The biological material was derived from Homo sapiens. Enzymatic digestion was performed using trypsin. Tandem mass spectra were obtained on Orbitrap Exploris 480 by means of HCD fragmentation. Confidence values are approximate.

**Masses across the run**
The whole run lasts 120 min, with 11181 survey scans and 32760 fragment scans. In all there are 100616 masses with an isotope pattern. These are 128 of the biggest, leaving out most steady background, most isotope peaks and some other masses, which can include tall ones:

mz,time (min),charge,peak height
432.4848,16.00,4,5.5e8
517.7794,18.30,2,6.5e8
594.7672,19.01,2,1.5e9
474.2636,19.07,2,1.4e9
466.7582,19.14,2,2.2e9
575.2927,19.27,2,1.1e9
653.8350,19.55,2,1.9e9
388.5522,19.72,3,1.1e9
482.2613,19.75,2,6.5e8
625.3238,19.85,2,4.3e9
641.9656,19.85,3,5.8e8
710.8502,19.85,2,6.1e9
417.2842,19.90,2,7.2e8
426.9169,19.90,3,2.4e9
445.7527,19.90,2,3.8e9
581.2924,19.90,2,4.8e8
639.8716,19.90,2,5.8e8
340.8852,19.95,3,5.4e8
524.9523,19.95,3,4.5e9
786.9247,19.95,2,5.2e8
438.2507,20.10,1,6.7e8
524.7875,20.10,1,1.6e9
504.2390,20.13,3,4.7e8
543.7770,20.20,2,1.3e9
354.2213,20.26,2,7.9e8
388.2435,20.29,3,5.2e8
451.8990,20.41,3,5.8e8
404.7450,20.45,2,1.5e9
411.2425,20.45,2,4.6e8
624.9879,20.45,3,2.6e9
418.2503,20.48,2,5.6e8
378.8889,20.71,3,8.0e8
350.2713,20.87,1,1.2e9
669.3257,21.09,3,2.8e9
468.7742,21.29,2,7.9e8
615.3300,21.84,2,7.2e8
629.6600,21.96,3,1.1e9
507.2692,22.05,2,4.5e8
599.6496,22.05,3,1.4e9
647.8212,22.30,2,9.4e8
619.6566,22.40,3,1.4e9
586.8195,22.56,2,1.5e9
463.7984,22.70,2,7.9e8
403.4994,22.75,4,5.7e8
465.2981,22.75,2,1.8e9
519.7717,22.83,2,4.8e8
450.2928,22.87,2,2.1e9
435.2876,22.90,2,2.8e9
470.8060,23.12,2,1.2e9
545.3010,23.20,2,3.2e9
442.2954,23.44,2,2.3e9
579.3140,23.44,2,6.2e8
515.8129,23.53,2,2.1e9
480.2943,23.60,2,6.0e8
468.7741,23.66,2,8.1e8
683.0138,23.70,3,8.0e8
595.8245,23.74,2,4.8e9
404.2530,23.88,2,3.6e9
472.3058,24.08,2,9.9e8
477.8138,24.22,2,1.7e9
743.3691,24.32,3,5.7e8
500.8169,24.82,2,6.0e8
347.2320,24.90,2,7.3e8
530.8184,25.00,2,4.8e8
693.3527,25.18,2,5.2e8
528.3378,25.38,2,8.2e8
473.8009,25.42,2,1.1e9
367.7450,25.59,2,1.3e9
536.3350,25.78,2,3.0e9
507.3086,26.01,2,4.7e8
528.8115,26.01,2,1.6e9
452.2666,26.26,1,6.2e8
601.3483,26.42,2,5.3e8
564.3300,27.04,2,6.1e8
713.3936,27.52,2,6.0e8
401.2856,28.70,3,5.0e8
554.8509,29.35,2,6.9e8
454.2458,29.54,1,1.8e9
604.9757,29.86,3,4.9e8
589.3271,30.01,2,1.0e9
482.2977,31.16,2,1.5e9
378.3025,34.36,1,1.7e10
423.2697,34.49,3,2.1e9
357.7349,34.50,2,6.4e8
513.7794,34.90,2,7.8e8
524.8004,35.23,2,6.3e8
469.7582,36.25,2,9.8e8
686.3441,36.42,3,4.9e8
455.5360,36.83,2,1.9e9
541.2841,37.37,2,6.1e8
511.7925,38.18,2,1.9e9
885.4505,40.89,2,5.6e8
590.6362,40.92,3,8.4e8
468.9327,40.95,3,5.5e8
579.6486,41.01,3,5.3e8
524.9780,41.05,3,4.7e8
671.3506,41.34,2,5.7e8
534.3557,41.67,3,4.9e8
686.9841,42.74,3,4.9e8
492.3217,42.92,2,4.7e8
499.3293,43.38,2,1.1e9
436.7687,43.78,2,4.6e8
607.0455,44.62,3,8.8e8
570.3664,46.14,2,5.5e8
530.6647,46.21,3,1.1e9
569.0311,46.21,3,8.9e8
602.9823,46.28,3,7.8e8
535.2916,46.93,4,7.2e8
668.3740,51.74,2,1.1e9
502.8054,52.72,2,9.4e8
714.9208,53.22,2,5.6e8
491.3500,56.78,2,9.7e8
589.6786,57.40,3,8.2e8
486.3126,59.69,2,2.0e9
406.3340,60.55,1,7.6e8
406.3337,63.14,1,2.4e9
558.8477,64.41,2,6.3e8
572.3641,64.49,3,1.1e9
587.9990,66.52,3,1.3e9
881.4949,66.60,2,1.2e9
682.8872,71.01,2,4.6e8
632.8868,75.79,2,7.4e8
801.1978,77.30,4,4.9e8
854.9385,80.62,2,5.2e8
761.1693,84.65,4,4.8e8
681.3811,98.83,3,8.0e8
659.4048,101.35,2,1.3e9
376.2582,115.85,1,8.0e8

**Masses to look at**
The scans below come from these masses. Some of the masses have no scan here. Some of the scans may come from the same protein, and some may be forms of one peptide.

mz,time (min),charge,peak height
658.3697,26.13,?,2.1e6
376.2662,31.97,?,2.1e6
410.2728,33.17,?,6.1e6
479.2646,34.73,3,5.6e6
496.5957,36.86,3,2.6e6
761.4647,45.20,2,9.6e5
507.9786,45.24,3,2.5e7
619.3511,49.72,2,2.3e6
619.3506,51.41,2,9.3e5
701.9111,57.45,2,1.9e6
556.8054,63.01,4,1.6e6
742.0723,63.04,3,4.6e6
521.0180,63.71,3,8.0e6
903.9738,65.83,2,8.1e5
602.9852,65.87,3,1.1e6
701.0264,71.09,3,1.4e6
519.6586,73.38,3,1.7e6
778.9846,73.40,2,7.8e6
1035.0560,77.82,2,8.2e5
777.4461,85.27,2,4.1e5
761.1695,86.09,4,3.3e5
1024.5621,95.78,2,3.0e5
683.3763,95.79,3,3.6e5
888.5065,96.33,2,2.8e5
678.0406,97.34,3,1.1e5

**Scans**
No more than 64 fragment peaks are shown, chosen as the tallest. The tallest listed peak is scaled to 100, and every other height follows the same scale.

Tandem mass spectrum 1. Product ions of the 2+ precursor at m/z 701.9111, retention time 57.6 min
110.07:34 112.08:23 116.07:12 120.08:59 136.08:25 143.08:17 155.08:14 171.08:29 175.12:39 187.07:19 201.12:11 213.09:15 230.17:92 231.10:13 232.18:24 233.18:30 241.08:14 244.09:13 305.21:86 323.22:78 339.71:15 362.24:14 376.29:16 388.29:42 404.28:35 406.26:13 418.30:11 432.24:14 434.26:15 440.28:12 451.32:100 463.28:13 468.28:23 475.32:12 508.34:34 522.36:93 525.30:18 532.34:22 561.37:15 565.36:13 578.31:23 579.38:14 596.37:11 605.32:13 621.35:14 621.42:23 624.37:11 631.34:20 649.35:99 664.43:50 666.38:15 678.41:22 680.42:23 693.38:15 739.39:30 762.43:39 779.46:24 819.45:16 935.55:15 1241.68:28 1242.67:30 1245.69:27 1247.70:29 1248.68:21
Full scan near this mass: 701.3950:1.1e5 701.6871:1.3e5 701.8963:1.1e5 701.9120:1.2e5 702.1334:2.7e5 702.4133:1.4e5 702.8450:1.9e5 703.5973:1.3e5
Identified fragments: 451.32 (y1 +K(tmtpro)); 508.34 (y2 +G); 664.43 (y4 +GV); 779.46 (y5 +N(deam)); 935.55 (y7 +GV); 468.28 (b1 +(tmtpro)-Y); 525.30 (b2 +G); 624.37 (b3 +V); 739.39 (b4 +N(deam)); 762.43 (y5-17); 440.28 (a1); 596.37 (a3); 136.08 (imm. Y); 305.21 (tag ion)
Call: (tmtpro)-YGVN(deam)GVGK(tmtpro) (99%)

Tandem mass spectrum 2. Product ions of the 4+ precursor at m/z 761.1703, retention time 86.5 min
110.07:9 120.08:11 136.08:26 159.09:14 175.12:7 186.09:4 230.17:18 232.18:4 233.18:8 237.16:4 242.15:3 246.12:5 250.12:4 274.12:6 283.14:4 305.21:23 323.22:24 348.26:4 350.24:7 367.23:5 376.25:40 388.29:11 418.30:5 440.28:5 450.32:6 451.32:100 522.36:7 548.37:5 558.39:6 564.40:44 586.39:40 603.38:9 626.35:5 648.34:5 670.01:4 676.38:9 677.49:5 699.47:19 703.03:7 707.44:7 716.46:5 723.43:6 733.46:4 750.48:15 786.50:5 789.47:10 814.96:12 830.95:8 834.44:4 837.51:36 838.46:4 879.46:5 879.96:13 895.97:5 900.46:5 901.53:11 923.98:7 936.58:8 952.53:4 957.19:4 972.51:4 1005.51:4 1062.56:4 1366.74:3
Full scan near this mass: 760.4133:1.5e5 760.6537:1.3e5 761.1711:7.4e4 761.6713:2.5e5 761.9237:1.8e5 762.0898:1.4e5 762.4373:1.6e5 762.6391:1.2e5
Identified fragments: 451.32 (y1 +K(tmtpro)); 522.36 (y2 +A); 707.44 (y4 +GQ); 676.38 (b3 +(tmtpro)-EEI); 789.47 (b4 +I); 952.53 (b5 +Y); 136.08 (imm. Y); 305.21 (tag ion)
Call: (tmtpro)-EEIIYEC(cam)DK(tmtpro)GYILVGQAK(tmtpro) selected as M+1 (30%); or (tmtpro)-EEIIYEC(cam)DK(tmtpro)GYILVGQ(deam)AK(tmtpro) (15%); or something else (55%)
Either deamidation, or the instrument picked a heavier isotope.

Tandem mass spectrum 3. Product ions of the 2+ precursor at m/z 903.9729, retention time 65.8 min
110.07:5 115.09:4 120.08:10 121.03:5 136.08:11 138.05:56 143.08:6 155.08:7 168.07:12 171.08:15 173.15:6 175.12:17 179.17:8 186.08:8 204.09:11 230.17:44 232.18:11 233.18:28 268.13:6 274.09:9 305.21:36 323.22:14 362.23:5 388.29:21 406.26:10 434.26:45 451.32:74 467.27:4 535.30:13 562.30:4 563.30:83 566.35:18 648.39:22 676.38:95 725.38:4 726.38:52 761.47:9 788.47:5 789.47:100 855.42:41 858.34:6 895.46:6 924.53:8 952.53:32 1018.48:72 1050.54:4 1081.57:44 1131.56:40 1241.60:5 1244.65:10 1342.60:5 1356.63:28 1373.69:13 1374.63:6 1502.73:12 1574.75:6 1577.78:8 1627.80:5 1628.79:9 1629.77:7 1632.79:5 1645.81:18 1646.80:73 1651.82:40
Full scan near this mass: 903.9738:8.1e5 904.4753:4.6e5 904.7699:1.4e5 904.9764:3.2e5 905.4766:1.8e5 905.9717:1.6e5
Identified fragments: 451.32 (y1 +K(tmtpro)); 566.35 (y2 +D); 726.38 (y3 +C(cam)); 855.42 (y4 +E); 1018.48 (y5 +Y); 1131.56 (y6 +I); 1244.65 (y7 +I); 1373.69 (y8 +E); 434.26 (b1 +(tmtpro)-E); 563.30 (b2 +E); 676.38 (b3 +I); 789.47 (b4 +I); 952.53 (b5 +Y); 1081.57 (b6 +E); 1241.60 (b7 +C(cam)); 1356.63 (b8 +D); 406.26 (a1); 535.30 (a2); 648.39 (a3); 761.47 (a4); 924.53 (a5); 895.46 (prec-17(2+)); 136.08 (imm. Y); 305.21 (tag ion)
Call: (tmtpro)-EEIIYEC(cam)DK(tmtpro) (99%)

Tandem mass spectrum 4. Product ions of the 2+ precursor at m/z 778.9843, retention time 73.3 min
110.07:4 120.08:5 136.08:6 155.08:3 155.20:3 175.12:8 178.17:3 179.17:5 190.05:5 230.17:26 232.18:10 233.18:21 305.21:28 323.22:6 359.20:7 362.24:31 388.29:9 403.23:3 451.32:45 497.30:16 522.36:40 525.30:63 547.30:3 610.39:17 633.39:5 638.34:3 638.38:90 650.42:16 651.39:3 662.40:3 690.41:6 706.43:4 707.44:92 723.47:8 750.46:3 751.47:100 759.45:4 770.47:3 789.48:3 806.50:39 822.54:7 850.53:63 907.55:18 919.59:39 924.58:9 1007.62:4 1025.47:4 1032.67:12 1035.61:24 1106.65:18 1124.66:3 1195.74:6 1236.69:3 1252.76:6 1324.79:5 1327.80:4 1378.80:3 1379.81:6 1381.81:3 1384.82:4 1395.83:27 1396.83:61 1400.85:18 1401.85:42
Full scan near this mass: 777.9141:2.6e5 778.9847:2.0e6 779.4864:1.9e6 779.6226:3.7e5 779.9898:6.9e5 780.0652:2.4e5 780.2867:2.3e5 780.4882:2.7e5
Identified fragments: 451.32 (y1 +K(tmtpro)); 522.36 (y2 +A); 650.42 (y3 +Q); 707.44 (y4 +G); 806.50 (y5 +V); 919.59 (y6 +L); 1032.67 (y7 +I); 1195.74 (y8 +Y); 362.24 (b1 +(tmtpro)-G); 525.30 (b2 +Y); 638.38 (b3 +I); 751.47 (b4 +L); 850.53 (b5 +V); 907.55 (b6 +G); 1035.61 (b7 +Q); 1106.65 (b8 +A); 633.39 (y3-17); 690.41 (y4-17); 789.48 (y5-17); 497.30 (a2); 610.39 (a3); 723.47 (a4); 822.54 (a5); 1007.62 (a7); 770.47 (prec-17(2+)); 136.08 (imm. Y); 305.21 (tag ion)
Call: (tmtpro)-GYILVGQAK(tmtpro) (99%)

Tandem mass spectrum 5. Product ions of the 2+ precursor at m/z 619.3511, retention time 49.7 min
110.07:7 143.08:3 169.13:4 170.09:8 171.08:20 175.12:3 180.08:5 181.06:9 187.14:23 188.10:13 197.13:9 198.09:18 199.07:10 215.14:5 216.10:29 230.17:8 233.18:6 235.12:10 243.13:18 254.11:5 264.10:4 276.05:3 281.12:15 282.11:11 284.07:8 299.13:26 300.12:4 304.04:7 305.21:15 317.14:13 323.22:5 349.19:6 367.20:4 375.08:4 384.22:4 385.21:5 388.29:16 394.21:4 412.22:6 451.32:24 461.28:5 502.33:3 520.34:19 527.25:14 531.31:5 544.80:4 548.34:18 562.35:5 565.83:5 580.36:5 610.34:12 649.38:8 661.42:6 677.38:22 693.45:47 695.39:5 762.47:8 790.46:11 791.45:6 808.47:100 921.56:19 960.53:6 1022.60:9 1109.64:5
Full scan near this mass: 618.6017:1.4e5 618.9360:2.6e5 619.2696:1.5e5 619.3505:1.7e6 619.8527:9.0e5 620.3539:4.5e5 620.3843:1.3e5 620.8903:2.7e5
Identified fragments: 693.45 (y3 +K(tmtpro)EL); 808.47 (y4 +D); 921.56 (y5 +L); 461.28 (y5(2+)); 1022.60 (y6 +T); 1109.64 (y7 +S); 216.10 (b2 +QS); 317.14 (b3 +T); 243.13 (y2-18); 790.46 (y4-18); 791.45 (y4-17); 198.09 (b2-18); 199.07 (b2-17); 299.13 (b3-18); 300.12 (b3-17); 412.22 (b4-18); 527.25 (b5-18); 960.53 (b6-17); 544.80 (b7-18(2+)); 188.10 (a2); 610.34 (prec-18(2+)); 187.14 (int(TL-28)); 197.13 (int(TL-18)); 215.14 (int(TL)); 520.34 (int(DK(tmtpro)-28)); 548.34 (int(DK(tmtpro))); 562.35 (int(K(tmtpro)E)); 661.42 (int(LDK(tmtpro))); 677.38 (int(DK(tmtpro)E)); 762.47 (int(TLDK(tmtpro))); 305.21 (tag ion)
Call: QSTLDK(tmtpro)EL (99%)

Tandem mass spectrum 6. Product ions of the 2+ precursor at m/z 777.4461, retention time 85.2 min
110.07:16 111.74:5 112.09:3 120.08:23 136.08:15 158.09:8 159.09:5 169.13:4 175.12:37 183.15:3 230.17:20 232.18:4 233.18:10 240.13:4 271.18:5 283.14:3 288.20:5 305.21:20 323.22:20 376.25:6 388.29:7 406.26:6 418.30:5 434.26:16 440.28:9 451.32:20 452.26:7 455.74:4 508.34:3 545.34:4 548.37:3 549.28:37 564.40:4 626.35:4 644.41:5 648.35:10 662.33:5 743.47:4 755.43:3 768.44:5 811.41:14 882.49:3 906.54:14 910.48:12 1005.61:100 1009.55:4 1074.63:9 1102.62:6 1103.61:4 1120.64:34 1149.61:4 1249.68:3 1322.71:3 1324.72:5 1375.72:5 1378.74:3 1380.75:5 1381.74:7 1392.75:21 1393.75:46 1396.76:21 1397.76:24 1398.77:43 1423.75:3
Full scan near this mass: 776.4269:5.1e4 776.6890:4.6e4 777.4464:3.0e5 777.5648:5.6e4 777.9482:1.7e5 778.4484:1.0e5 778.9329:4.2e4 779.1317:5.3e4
Identified fragments: 175.12 (y1 +R); 288.20 (y2 +L); 545.34 (y5 +GTV); 644.41 (y6 +V); 743.47 (y7 +V); 906.54 (y8 +Y); 1005.61 (y9 +V); 1120.64 (y10 +D); 434.26 (b1 +(tmtpro)-E); 549.28 (b2 +D); 648.35 (b3 +V); 811.41 (b4 +Y); 910.48 (b5 +V); 1009.55 (b6 +V); 158.09 (y1-17); 271.18 (y2-17); 1102.62 (y10-18); 1103.61 (y10-17); 1149.61 (b8-18); 406.26 (a1); 882.49 (a5); 768.44 (prec-18(2+)); 112.09 (imm. R-17); 136.08 (imm. Y); 305.21 (tag ion)
Call: (tmtpro)-EDVYVVGTVLR (99%)

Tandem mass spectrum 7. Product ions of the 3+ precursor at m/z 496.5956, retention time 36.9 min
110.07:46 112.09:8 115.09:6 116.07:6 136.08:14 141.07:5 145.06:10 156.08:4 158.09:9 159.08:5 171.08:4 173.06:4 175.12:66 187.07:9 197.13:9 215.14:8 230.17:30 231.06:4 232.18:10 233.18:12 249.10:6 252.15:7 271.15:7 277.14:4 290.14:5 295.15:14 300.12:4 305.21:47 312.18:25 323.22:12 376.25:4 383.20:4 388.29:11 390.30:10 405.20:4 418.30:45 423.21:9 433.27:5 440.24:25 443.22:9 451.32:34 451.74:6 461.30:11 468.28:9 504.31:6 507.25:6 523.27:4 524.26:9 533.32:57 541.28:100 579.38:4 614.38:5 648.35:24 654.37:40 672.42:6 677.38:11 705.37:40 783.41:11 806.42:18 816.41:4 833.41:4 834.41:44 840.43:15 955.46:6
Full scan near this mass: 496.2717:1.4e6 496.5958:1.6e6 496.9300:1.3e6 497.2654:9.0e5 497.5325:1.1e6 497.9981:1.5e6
Identified fragments: 175.12 (y1 +R); 312.18 (y2 +H); 440.24 (y3 +Q); 541.28 (y4 +T); 271.15 (y4(2+)); 654.37 (y5 +I); 783.41 (y6 +E); 840.43 (y7 +G); 955.46 (y8 +N(deam)); 418.30 (b1 +(tmtpro)-L); 533.32 (b2 +N(deam)); 648.35 (b3 +N(deam)); 705.37 (b4 +G); 834.41 (b5 +E); 158.09 (y1-17); 295.15 (y2-17); 423.21 (y3-17); 523.27 (y4-18); 524.26 (y4-17); 383.20 (y6-18(2+)); 816.41 (b5-18); 390.30 (a1); 677.38 (a4); 806.42 (a5); 145.06 (int(N(deam)G-28)); 159.08 (int(GE-28)); 173.06 (int(N(deam)G)); 187.07 (int(GE)); 197.13 (int(IT-18)); 215.14 (int(IT)); 231.06 (int(N(deam)N(deam))); 110.07 (imm. H); 112.09 (imm. R-17); 305.21 (tag ion)
Call: (tmtpro)-LN(deam)N(deam)GEITQHR (99%)

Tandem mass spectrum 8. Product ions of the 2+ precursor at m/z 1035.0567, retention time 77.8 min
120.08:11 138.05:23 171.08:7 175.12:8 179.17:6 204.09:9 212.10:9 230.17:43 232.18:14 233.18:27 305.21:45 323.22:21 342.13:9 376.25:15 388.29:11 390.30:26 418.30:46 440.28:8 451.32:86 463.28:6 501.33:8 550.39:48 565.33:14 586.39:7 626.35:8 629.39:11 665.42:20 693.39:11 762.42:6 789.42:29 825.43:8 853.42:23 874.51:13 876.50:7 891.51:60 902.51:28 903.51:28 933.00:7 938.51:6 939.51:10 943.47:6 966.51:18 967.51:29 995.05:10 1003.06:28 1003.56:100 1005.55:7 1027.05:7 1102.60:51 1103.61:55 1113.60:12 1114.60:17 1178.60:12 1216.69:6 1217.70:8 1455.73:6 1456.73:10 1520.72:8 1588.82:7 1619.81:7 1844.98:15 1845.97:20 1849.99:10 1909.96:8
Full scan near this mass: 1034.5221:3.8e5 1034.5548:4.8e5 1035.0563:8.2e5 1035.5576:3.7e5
Identified fragments: 451.32 (y1 +K(tmtpro)); 550.39 (y2 +V); 665.42 (y3 +D); 891.51 (y5 +PE); 1005.55 (y6 +N); 1102.60 (y7 +P); 418.30 (b1 +(tmtpro)-L); 565.33 (b2 +M(ox)); 693.39 (b3 +Q); 853.42 (b4 +C(cam)); 966.51 (b5 +L); 501.33 (b2-64); 629.39 (b3-64); 789.42 (b4-64); 902.51 (b5-64); 1113.60 (b7-64); 390.30 (a1); 825.43 (a4); 938.51 (a5); 342.13 (int(PED)); 305.21 (tag ion); 903.51 (b5-64 iso1); 939.51 (a5 iso1); 967.51 (b5 iso1); 1103.61 (y7 iso1); 1114.60 (b7-64 iso1)
Call: (tmtpro)-LM(ox)QC(cam)LPNPEDVK(tmtpro) selected as M+1 (99%)

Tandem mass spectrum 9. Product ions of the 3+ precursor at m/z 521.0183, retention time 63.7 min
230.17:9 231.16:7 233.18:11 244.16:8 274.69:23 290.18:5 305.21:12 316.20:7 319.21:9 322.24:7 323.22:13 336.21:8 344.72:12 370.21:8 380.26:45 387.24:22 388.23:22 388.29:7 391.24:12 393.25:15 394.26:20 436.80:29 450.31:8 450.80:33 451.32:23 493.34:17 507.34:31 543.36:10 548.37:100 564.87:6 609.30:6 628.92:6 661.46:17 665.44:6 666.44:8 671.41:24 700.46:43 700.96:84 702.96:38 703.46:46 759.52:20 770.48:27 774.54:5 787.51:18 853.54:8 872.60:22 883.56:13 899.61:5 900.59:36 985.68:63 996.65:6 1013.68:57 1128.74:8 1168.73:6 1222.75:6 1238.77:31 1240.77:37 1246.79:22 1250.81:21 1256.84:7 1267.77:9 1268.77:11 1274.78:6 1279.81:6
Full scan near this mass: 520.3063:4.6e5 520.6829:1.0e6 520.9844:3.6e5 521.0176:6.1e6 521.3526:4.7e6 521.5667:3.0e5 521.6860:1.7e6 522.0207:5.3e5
Identified fragments: 451.32 (y1 +K(tmtpro)); 548.37 (y2 +P); 274.69 (y2(2+)); 661.46 (y3 +L); 774.54 (y4 +I); 231.16 (b1(2+) +(tmtpro)-R); 344.72 (b3(2+) +VQ); 787.51 (b4 +V); 394.26 (b4(2+)); 900.59 (b5 +I); 450.80 (b5(2+)); 1013.68 (b6 +L); 507.34 (b6(2+)); 543.36 (b2-17); 671.41 (b3-17); 336.21 (b3-17(2+)); 770.48 (b4-17); 883.56 (b5-17); 996.65 (b6-17); 759.52 (a4); 872.60 (a5); 985.68 (a6); 305.21 (tag ion)
Call: (tmtpro)-RVQVILPK(tmtpro) (99%)

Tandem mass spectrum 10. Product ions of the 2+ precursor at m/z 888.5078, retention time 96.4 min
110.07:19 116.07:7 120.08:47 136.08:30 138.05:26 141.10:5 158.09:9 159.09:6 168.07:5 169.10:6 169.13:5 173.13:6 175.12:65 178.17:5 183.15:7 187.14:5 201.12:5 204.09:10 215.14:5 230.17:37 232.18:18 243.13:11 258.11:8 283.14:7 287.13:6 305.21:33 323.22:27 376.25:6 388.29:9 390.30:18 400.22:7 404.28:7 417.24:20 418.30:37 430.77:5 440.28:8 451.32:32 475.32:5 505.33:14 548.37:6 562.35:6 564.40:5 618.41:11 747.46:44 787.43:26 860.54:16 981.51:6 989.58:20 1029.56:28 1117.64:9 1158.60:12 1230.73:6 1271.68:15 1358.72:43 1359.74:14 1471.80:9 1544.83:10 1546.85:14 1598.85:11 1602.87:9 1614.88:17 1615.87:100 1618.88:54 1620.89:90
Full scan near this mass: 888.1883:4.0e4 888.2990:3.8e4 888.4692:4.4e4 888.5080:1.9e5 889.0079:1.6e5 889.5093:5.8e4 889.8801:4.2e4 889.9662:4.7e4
Identified fragments: 175.12 (y1 +R); 417.24 (y3 +LQ(deam)); 787.43 (y6 +QLE); 1029.56 (y8 +IE); 1158.60 (y9 +E); 1271.68 (y10 +L); 1358.72 (y11 +S); 418.30 (b1 +(tmtpro)-L); 505.33 (b2 +S); 618.41 (b3 +L); 747.46 (b4 +E); 860.54 (b5 +I); 989.58 (b6 +E); 1117.64 (b7 +Q); 1230.73 (b8 +L); 158.09 (y1-17); 287.13 (y2-17); 400.22 (y3-17); 390.30 (a1); 305.21 (tag ion)
Call: (tmtpro)-LSLEIEQLELQ(deam)R (99%)

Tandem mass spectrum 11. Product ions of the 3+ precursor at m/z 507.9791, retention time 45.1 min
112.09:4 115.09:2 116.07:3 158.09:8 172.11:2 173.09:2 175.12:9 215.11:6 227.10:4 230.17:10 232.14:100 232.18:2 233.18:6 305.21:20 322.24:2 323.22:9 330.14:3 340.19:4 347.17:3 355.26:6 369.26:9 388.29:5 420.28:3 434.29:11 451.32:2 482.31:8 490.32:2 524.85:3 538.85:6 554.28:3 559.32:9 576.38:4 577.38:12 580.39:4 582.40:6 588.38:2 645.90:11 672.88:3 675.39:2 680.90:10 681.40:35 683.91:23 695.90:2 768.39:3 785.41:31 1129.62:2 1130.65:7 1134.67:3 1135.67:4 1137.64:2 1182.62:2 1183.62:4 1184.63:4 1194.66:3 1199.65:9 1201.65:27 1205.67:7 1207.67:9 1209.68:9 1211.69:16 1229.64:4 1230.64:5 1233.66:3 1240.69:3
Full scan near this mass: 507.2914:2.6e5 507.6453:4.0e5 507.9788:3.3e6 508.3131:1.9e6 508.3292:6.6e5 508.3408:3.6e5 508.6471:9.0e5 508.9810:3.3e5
Identified fragments: 175.12 (y1 +R); 232.14 (y2 +G); 347.17 (y3 +N(deam)); 559.32 (y5 +LV); 785.41 (y7 +PE); 369.26 (b1(2+) +(tmtpro)-K(tmtpro)); 482.31 (b3(2+) +PE); 538.85 (b4(2+) +L); 588.38 (b5(2+) +V); 645.90 (b6(2+) +N(deam)); 158.09 (y1-17); 215.11 (y2-17); 330.14 (y3-17); 768.39 (y7-17); 340.19 (int(PEL)); 554.28 (int(PELVN(deam))); 112.09 (imm. R-17); 305.21 (tag ion)
Call: (tmtpro)-K(tmtpro)PELVN(deam)GR (99%)

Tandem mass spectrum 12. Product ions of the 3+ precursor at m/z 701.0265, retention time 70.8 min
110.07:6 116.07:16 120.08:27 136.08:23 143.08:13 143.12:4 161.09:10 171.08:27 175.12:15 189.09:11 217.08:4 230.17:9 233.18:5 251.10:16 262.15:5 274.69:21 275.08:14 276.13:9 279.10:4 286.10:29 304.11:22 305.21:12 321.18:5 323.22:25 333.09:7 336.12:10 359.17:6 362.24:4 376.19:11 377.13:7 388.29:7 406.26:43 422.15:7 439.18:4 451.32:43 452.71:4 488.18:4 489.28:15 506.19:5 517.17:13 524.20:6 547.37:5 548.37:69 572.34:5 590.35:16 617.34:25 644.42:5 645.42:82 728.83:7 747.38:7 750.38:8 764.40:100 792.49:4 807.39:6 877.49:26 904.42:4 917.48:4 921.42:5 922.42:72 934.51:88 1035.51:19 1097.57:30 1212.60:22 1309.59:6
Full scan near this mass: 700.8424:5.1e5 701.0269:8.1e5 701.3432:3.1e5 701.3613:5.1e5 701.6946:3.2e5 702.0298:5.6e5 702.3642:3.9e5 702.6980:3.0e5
Identified fragments: 451.32 (y1 +K(tmtpro)); 548.37 (y2 +P); 274.69 (y2(2+)); 645.42 (y3 +P); 323.22 (y3(2+)); 792.49 (y4 +F); 406.26 (b1 +(tmtpro)-T); 590.35 (b3 +PS); 750.38 (b4 +C(cam)); 807.39 (b5 +G); 922.42 (b6 +D); 1035.51 (b7 +I); 1309.59 (b9 +C(cam)N); 572.34 (b3-18); 904.42 (b6-18); 275.08 (int(C(cam)N)); 333.09 (int(C(cam)GD)); 422.15 (int(C(cam)NF)); 517.17 (int(PSC(cam)GD)); 120.08 (imm. F); 305.21 (tag ion)
Call: (tmtpro)-TPSC(cam)GDIC(cam)NFPPK(tmtpro) (99%)

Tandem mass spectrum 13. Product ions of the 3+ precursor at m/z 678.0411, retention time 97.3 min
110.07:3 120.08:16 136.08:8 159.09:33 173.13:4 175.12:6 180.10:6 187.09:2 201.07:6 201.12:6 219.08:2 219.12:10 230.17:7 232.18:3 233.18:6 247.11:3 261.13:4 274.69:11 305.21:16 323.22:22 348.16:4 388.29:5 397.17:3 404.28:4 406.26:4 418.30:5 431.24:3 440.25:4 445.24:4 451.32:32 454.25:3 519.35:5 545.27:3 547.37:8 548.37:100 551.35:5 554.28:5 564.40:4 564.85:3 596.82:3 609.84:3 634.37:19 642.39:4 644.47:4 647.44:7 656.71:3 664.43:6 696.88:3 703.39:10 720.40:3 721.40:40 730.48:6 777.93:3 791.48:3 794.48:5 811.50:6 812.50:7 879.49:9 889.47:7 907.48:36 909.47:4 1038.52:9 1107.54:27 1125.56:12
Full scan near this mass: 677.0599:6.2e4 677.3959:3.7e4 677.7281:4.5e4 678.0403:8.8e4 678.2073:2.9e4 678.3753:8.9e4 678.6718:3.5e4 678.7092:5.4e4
Identified fragments: 451.32 (y1 +K(tmtpro)); 548.37 (y2 +P); 274.69 (y2(2+)); 647.44 (y3 +V); 794.48 (y4 +M(ox)); 406.26 (b1 +(tmtpro)-T); 519.35 (b2 +I); 634.37 (b3 +D); 721.40 (b4 +S); 907.48 (b5 +W); 1038.52 (b6 +M); 1125.56 (b7 +S); 730.48 (y4-64); 703.39 (b4-18); 889.47 (b5-18); 1107.54 (b7-18); 879.49 (a5); 173.13 (int(SI-28)); 201.07 (int(MS-18)); 201.12 (int(SI)); 219.08 (int(MS)); 219.12 (int(M(ox)V-28)); 247.11 (int(M(ox)V)); 261.13 (int(IM(ox))); 348.16 (int(SIM(ox))); 159.09 (imm. W); 305.21 (tag ion)
Call: (tmtpro)-TIDSWMSIM(ox)VPK(tmtpro) (99%)

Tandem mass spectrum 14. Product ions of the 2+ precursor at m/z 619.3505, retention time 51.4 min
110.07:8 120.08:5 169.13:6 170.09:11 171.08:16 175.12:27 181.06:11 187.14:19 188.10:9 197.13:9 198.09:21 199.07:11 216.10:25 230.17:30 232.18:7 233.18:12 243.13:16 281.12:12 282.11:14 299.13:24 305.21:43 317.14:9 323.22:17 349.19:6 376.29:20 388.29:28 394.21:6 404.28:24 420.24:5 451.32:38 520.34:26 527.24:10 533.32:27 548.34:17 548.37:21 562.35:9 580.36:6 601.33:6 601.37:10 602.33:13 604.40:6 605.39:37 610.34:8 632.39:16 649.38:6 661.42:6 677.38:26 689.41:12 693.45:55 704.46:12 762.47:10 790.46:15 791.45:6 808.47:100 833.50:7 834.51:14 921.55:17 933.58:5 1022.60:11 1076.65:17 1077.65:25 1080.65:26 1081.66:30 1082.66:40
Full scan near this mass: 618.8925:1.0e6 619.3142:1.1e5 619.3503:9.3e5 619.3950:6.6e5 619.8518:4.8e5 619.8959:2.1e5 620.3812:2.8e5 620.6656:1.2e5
The same precursor as scan 5, but 2 min later. The peaks in common include that scan's b2, b3, y3, y4, y5 and y6.
Identified fragments: 693.45 (y3 +K(tmtpro)EL); 808.47 (y4 +D); 921.55 (y5 +L); 1022.60 (y6 +T); 216.10 (b2 +QS); 317.14 (b3 +T); 243.13 (y2-18); 790.46 (y4-18); 791.45 (y4-17); 198.09 (b2-18); 199.07 (b2-17); 299.13 (b3-18); 527.24 (b5-18); 188.10 (a2); 610.34 (prec-18(2+)); 661.42 (int(LDK(tmtpro))); 677.38 (int(DK(tmtpro)E)); 762.47 (int(TLDK(tmtpro))); 305.21 (tag ion)
Call: QSTLDK(tmtpro)EL (95%)

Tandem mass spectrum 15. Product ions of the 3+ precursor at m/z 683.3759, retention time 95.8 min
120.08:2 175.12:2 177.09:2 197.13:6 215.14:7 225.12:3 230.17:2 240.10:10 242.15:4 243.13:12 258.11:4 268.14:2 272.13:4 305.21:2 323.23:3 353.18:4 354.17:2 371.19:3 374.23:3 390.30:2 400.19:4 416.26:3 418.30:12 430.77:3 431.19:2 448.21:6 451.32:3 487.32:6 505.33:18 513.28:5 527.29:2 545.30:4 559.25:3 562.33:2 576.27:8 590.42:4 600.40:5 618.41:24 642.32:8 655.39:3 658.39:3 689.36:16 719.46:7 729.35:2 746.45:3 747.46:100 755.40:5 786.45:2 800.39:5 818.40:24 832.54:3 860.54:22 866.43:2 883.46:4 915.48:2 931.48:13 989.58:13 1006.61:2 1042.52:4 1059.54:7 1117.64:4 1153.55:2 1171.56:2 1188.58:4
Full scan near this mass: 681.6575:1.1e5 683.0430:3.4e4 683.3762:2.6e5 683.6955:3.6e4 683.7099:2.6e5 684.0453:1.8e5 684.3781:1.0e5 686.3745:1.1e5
Relative to scan 10, the neutral mass is about 272.10 Da heavier. Shared peaks include that scan's b1, b2, b3, b4, b5, b6 and b7. Moved by the same mass: scan 10's y3 to 689.36 (y6 here), y6 to 1059.54 (y9 here).
Identified fragments: 177.09 (y2 +SA); 448.21 (y4 +RD); 576.27 (y5 +Q); 689.36 (y6 +L); 818.40 (y7 +E); 931.48 (y8 +L); 1059.54 (y9 +Q); 1188.58 (y10 +E); 418.30 (b1 +(tmtpro)-L); 505.33 (b2 +S); 618.41 (b3 +L); 747.46 (b4 +E); 860.54 (b5 +I); 989.58 (b6 +E); 1117.64 (b7 +Q); 431.19 (y4-17); 559.25 (y5-17); 800.39 (y7-18); 1042.52 (y9-17); 1171.56 (y10-17); 487.32 (b2-18); 600.40 (b3-18); 390.30 (a1); 590.42 (a3); 719.46 (a4); 832.54 (a5); 215.14 (int(LE-28)); 225.12 (int(LE-18)); 240.10 (int(EQ-18)); 242.15 (int(QL)); 243.13 (int(LE)); 258.11 (int(EQ)); 272.13 (int(RD)); 353.18 (int(IEQ-18)); 371.19 (int(IEQ)); 400.19 (int(QRD)); 513.28 (int(LQRD)); 527.29 (int(ELQR)); 305.21 (tag ion)
Call: (tmtpro)-LSLEIEQLELQRDSA (99%)

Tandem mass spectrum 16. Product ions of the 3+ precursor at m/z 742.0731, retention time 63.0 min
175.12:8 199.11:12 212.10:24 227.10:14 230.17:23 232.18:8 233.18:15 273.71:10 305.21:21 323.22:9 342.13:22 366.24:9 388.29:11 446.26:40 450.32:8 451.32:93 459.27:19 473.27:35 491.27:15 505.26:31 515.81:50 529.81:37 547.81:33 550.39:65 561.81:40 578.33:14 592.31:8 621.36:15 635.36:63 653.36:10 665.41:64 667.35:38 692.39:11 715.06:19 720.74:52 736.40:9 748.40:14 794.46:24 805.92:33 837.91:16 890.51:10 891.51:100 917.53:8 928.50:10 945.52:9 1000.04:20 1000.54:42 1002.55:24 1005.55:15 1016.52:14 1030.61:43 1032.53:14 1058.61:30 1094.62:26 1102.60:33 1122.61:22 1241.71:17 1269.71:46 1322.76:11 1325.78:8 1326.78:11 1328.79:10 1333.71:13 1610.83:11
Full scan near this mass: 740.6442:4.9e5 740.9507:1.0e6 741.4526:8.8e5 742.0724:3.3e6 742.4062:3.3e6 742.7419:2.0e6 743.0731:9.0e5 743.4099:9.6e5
Identified fragments: 451.32 (y1 +K(tmtpro)); 550.39 (y2 +V); 665.41 (y3 +D); 794.46 (y4 +E); 891.51 (y5 +P); 446.26 (y5(2+)); 1005.55 (y6 +N); 1102.60 (y7 +P); 505.26 (b5(2+)); 1122.61 (b6 +L); 561.81 (b6(2+)); 1333.71 (b8 +PN); 667.35 (b8(2+)); 837.91 (b11(2+) +PED); 945.52 (b5-64); 1058.61 (b6-64); 1269.71 (b8-64); 1610.83 (b11-64); 1094.62 (a6); 720.74 (prec-64(3+)); 736.40 (prec-17(3+)); 342.13 (int(PED)); 305.21 (tag ion)
Call: (tmtpro)-RLM(ox)QC(cam)LPNPEDVK(tmtpro) (99%)

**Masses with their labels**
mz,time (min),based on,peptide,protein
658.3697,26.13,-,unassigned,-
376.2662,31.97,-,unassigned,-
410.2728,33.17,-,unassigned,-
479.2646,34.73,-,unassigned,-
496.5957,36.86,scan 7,(tmtpro)-LN(deam)N(deam)GEITQHR,C4BPA
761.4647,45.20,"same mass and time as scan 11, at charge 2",(tmtpro)-K(tmtpro)PELVN(deam)GR,C4BPA
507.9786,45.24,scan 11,(tmtpro)-K(tmtpro)PELVN(deam)GR,C4BPA
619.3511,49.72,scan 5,QSTLDK(tmtpro)EL,C4BPA
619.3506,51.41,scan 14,QSTLDK(tmtpro)EL,C4BPA
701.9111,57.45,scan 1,(tmtpro)-YGVN(deam)GVGK(tmtpro),SERPINE2
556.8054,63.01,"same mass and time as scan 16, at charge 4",(tmtpro)-RLM(ox)QC(cam)LPNPEDVK(tmtpro),C4BPA
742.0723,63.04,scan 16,(tmtpro)-RLM(ox)QC(cam)LPNPEDVK(tmtpro),C4BPA
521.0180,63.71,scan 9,(tmtpro)-RVQVILPK(tmtpro),SERPINE2
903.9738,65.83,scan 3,(tmtpro)-EEIIYEC(cam)DK(tmtpro),C4BPA
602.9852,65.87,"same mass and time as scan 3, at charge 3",(tmtpro)-EEIIYEC(cam)DK(tmtpro),C4BPA
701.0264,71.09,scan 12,(tmtpro)-TPSC(cam)GDIC(cam)NFPPK(tmtpro),C4BPA
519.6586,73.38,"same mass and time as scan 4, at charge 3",(tmtpro)-GYILVGQAK(tmtpro),C4BPA
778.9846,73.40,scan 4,(tmtpro)-GYILVGQAK(tmtpro),C4BPA
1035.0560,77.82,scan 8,(tmtpro)-LM(ox)QC(cam)LPNPEDVK(tmtpro) selected as M+1,C4BPA
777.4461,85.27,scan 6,(tmtpro)-EDVYVVGTVLR,C4BPA
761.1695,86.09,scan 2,(tmtpro)-EEIIYEC(cam)DK(tmtpro)GYILVGQAK(tmtpro) selected as M+1 (only a guess),"C4BPA, if the peptide is right"
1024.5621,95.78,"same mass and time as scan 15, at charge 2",(tmtpro)-LSLEIEQLELQRDSA,C4BPA
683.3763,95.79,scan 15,(tmtpro)-LSLEIEQLELQRDSA,C4BPA
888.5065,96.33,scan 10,(tmtpro)-LSLEIEQLELQ(deam)R,C4BPA
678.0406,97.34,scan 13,(tmtpro)-TIDSWMSIM(ox)VPK(tmtpro),SERPINE2

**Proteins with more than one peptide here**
- Scans 1, 9 and 13: 3 peptides of Glia-derived nexin (SERPINE2, P07093). These scans cover residues 83-90 and 276-295 of its 398 residues.
- Scans 3, 4, 5, 6, 7, 8, 10, 11, 12, 14, 15 and 16: 11 peptides of C4b-binding protein alpha chain (C4BPA, P04003). These scans cover residues 319-329, 370-379, 419-431, 448-465, 486-493, 554-566, 574-588 and 590-597 of its 597 residues. Scan 2 may belong here too.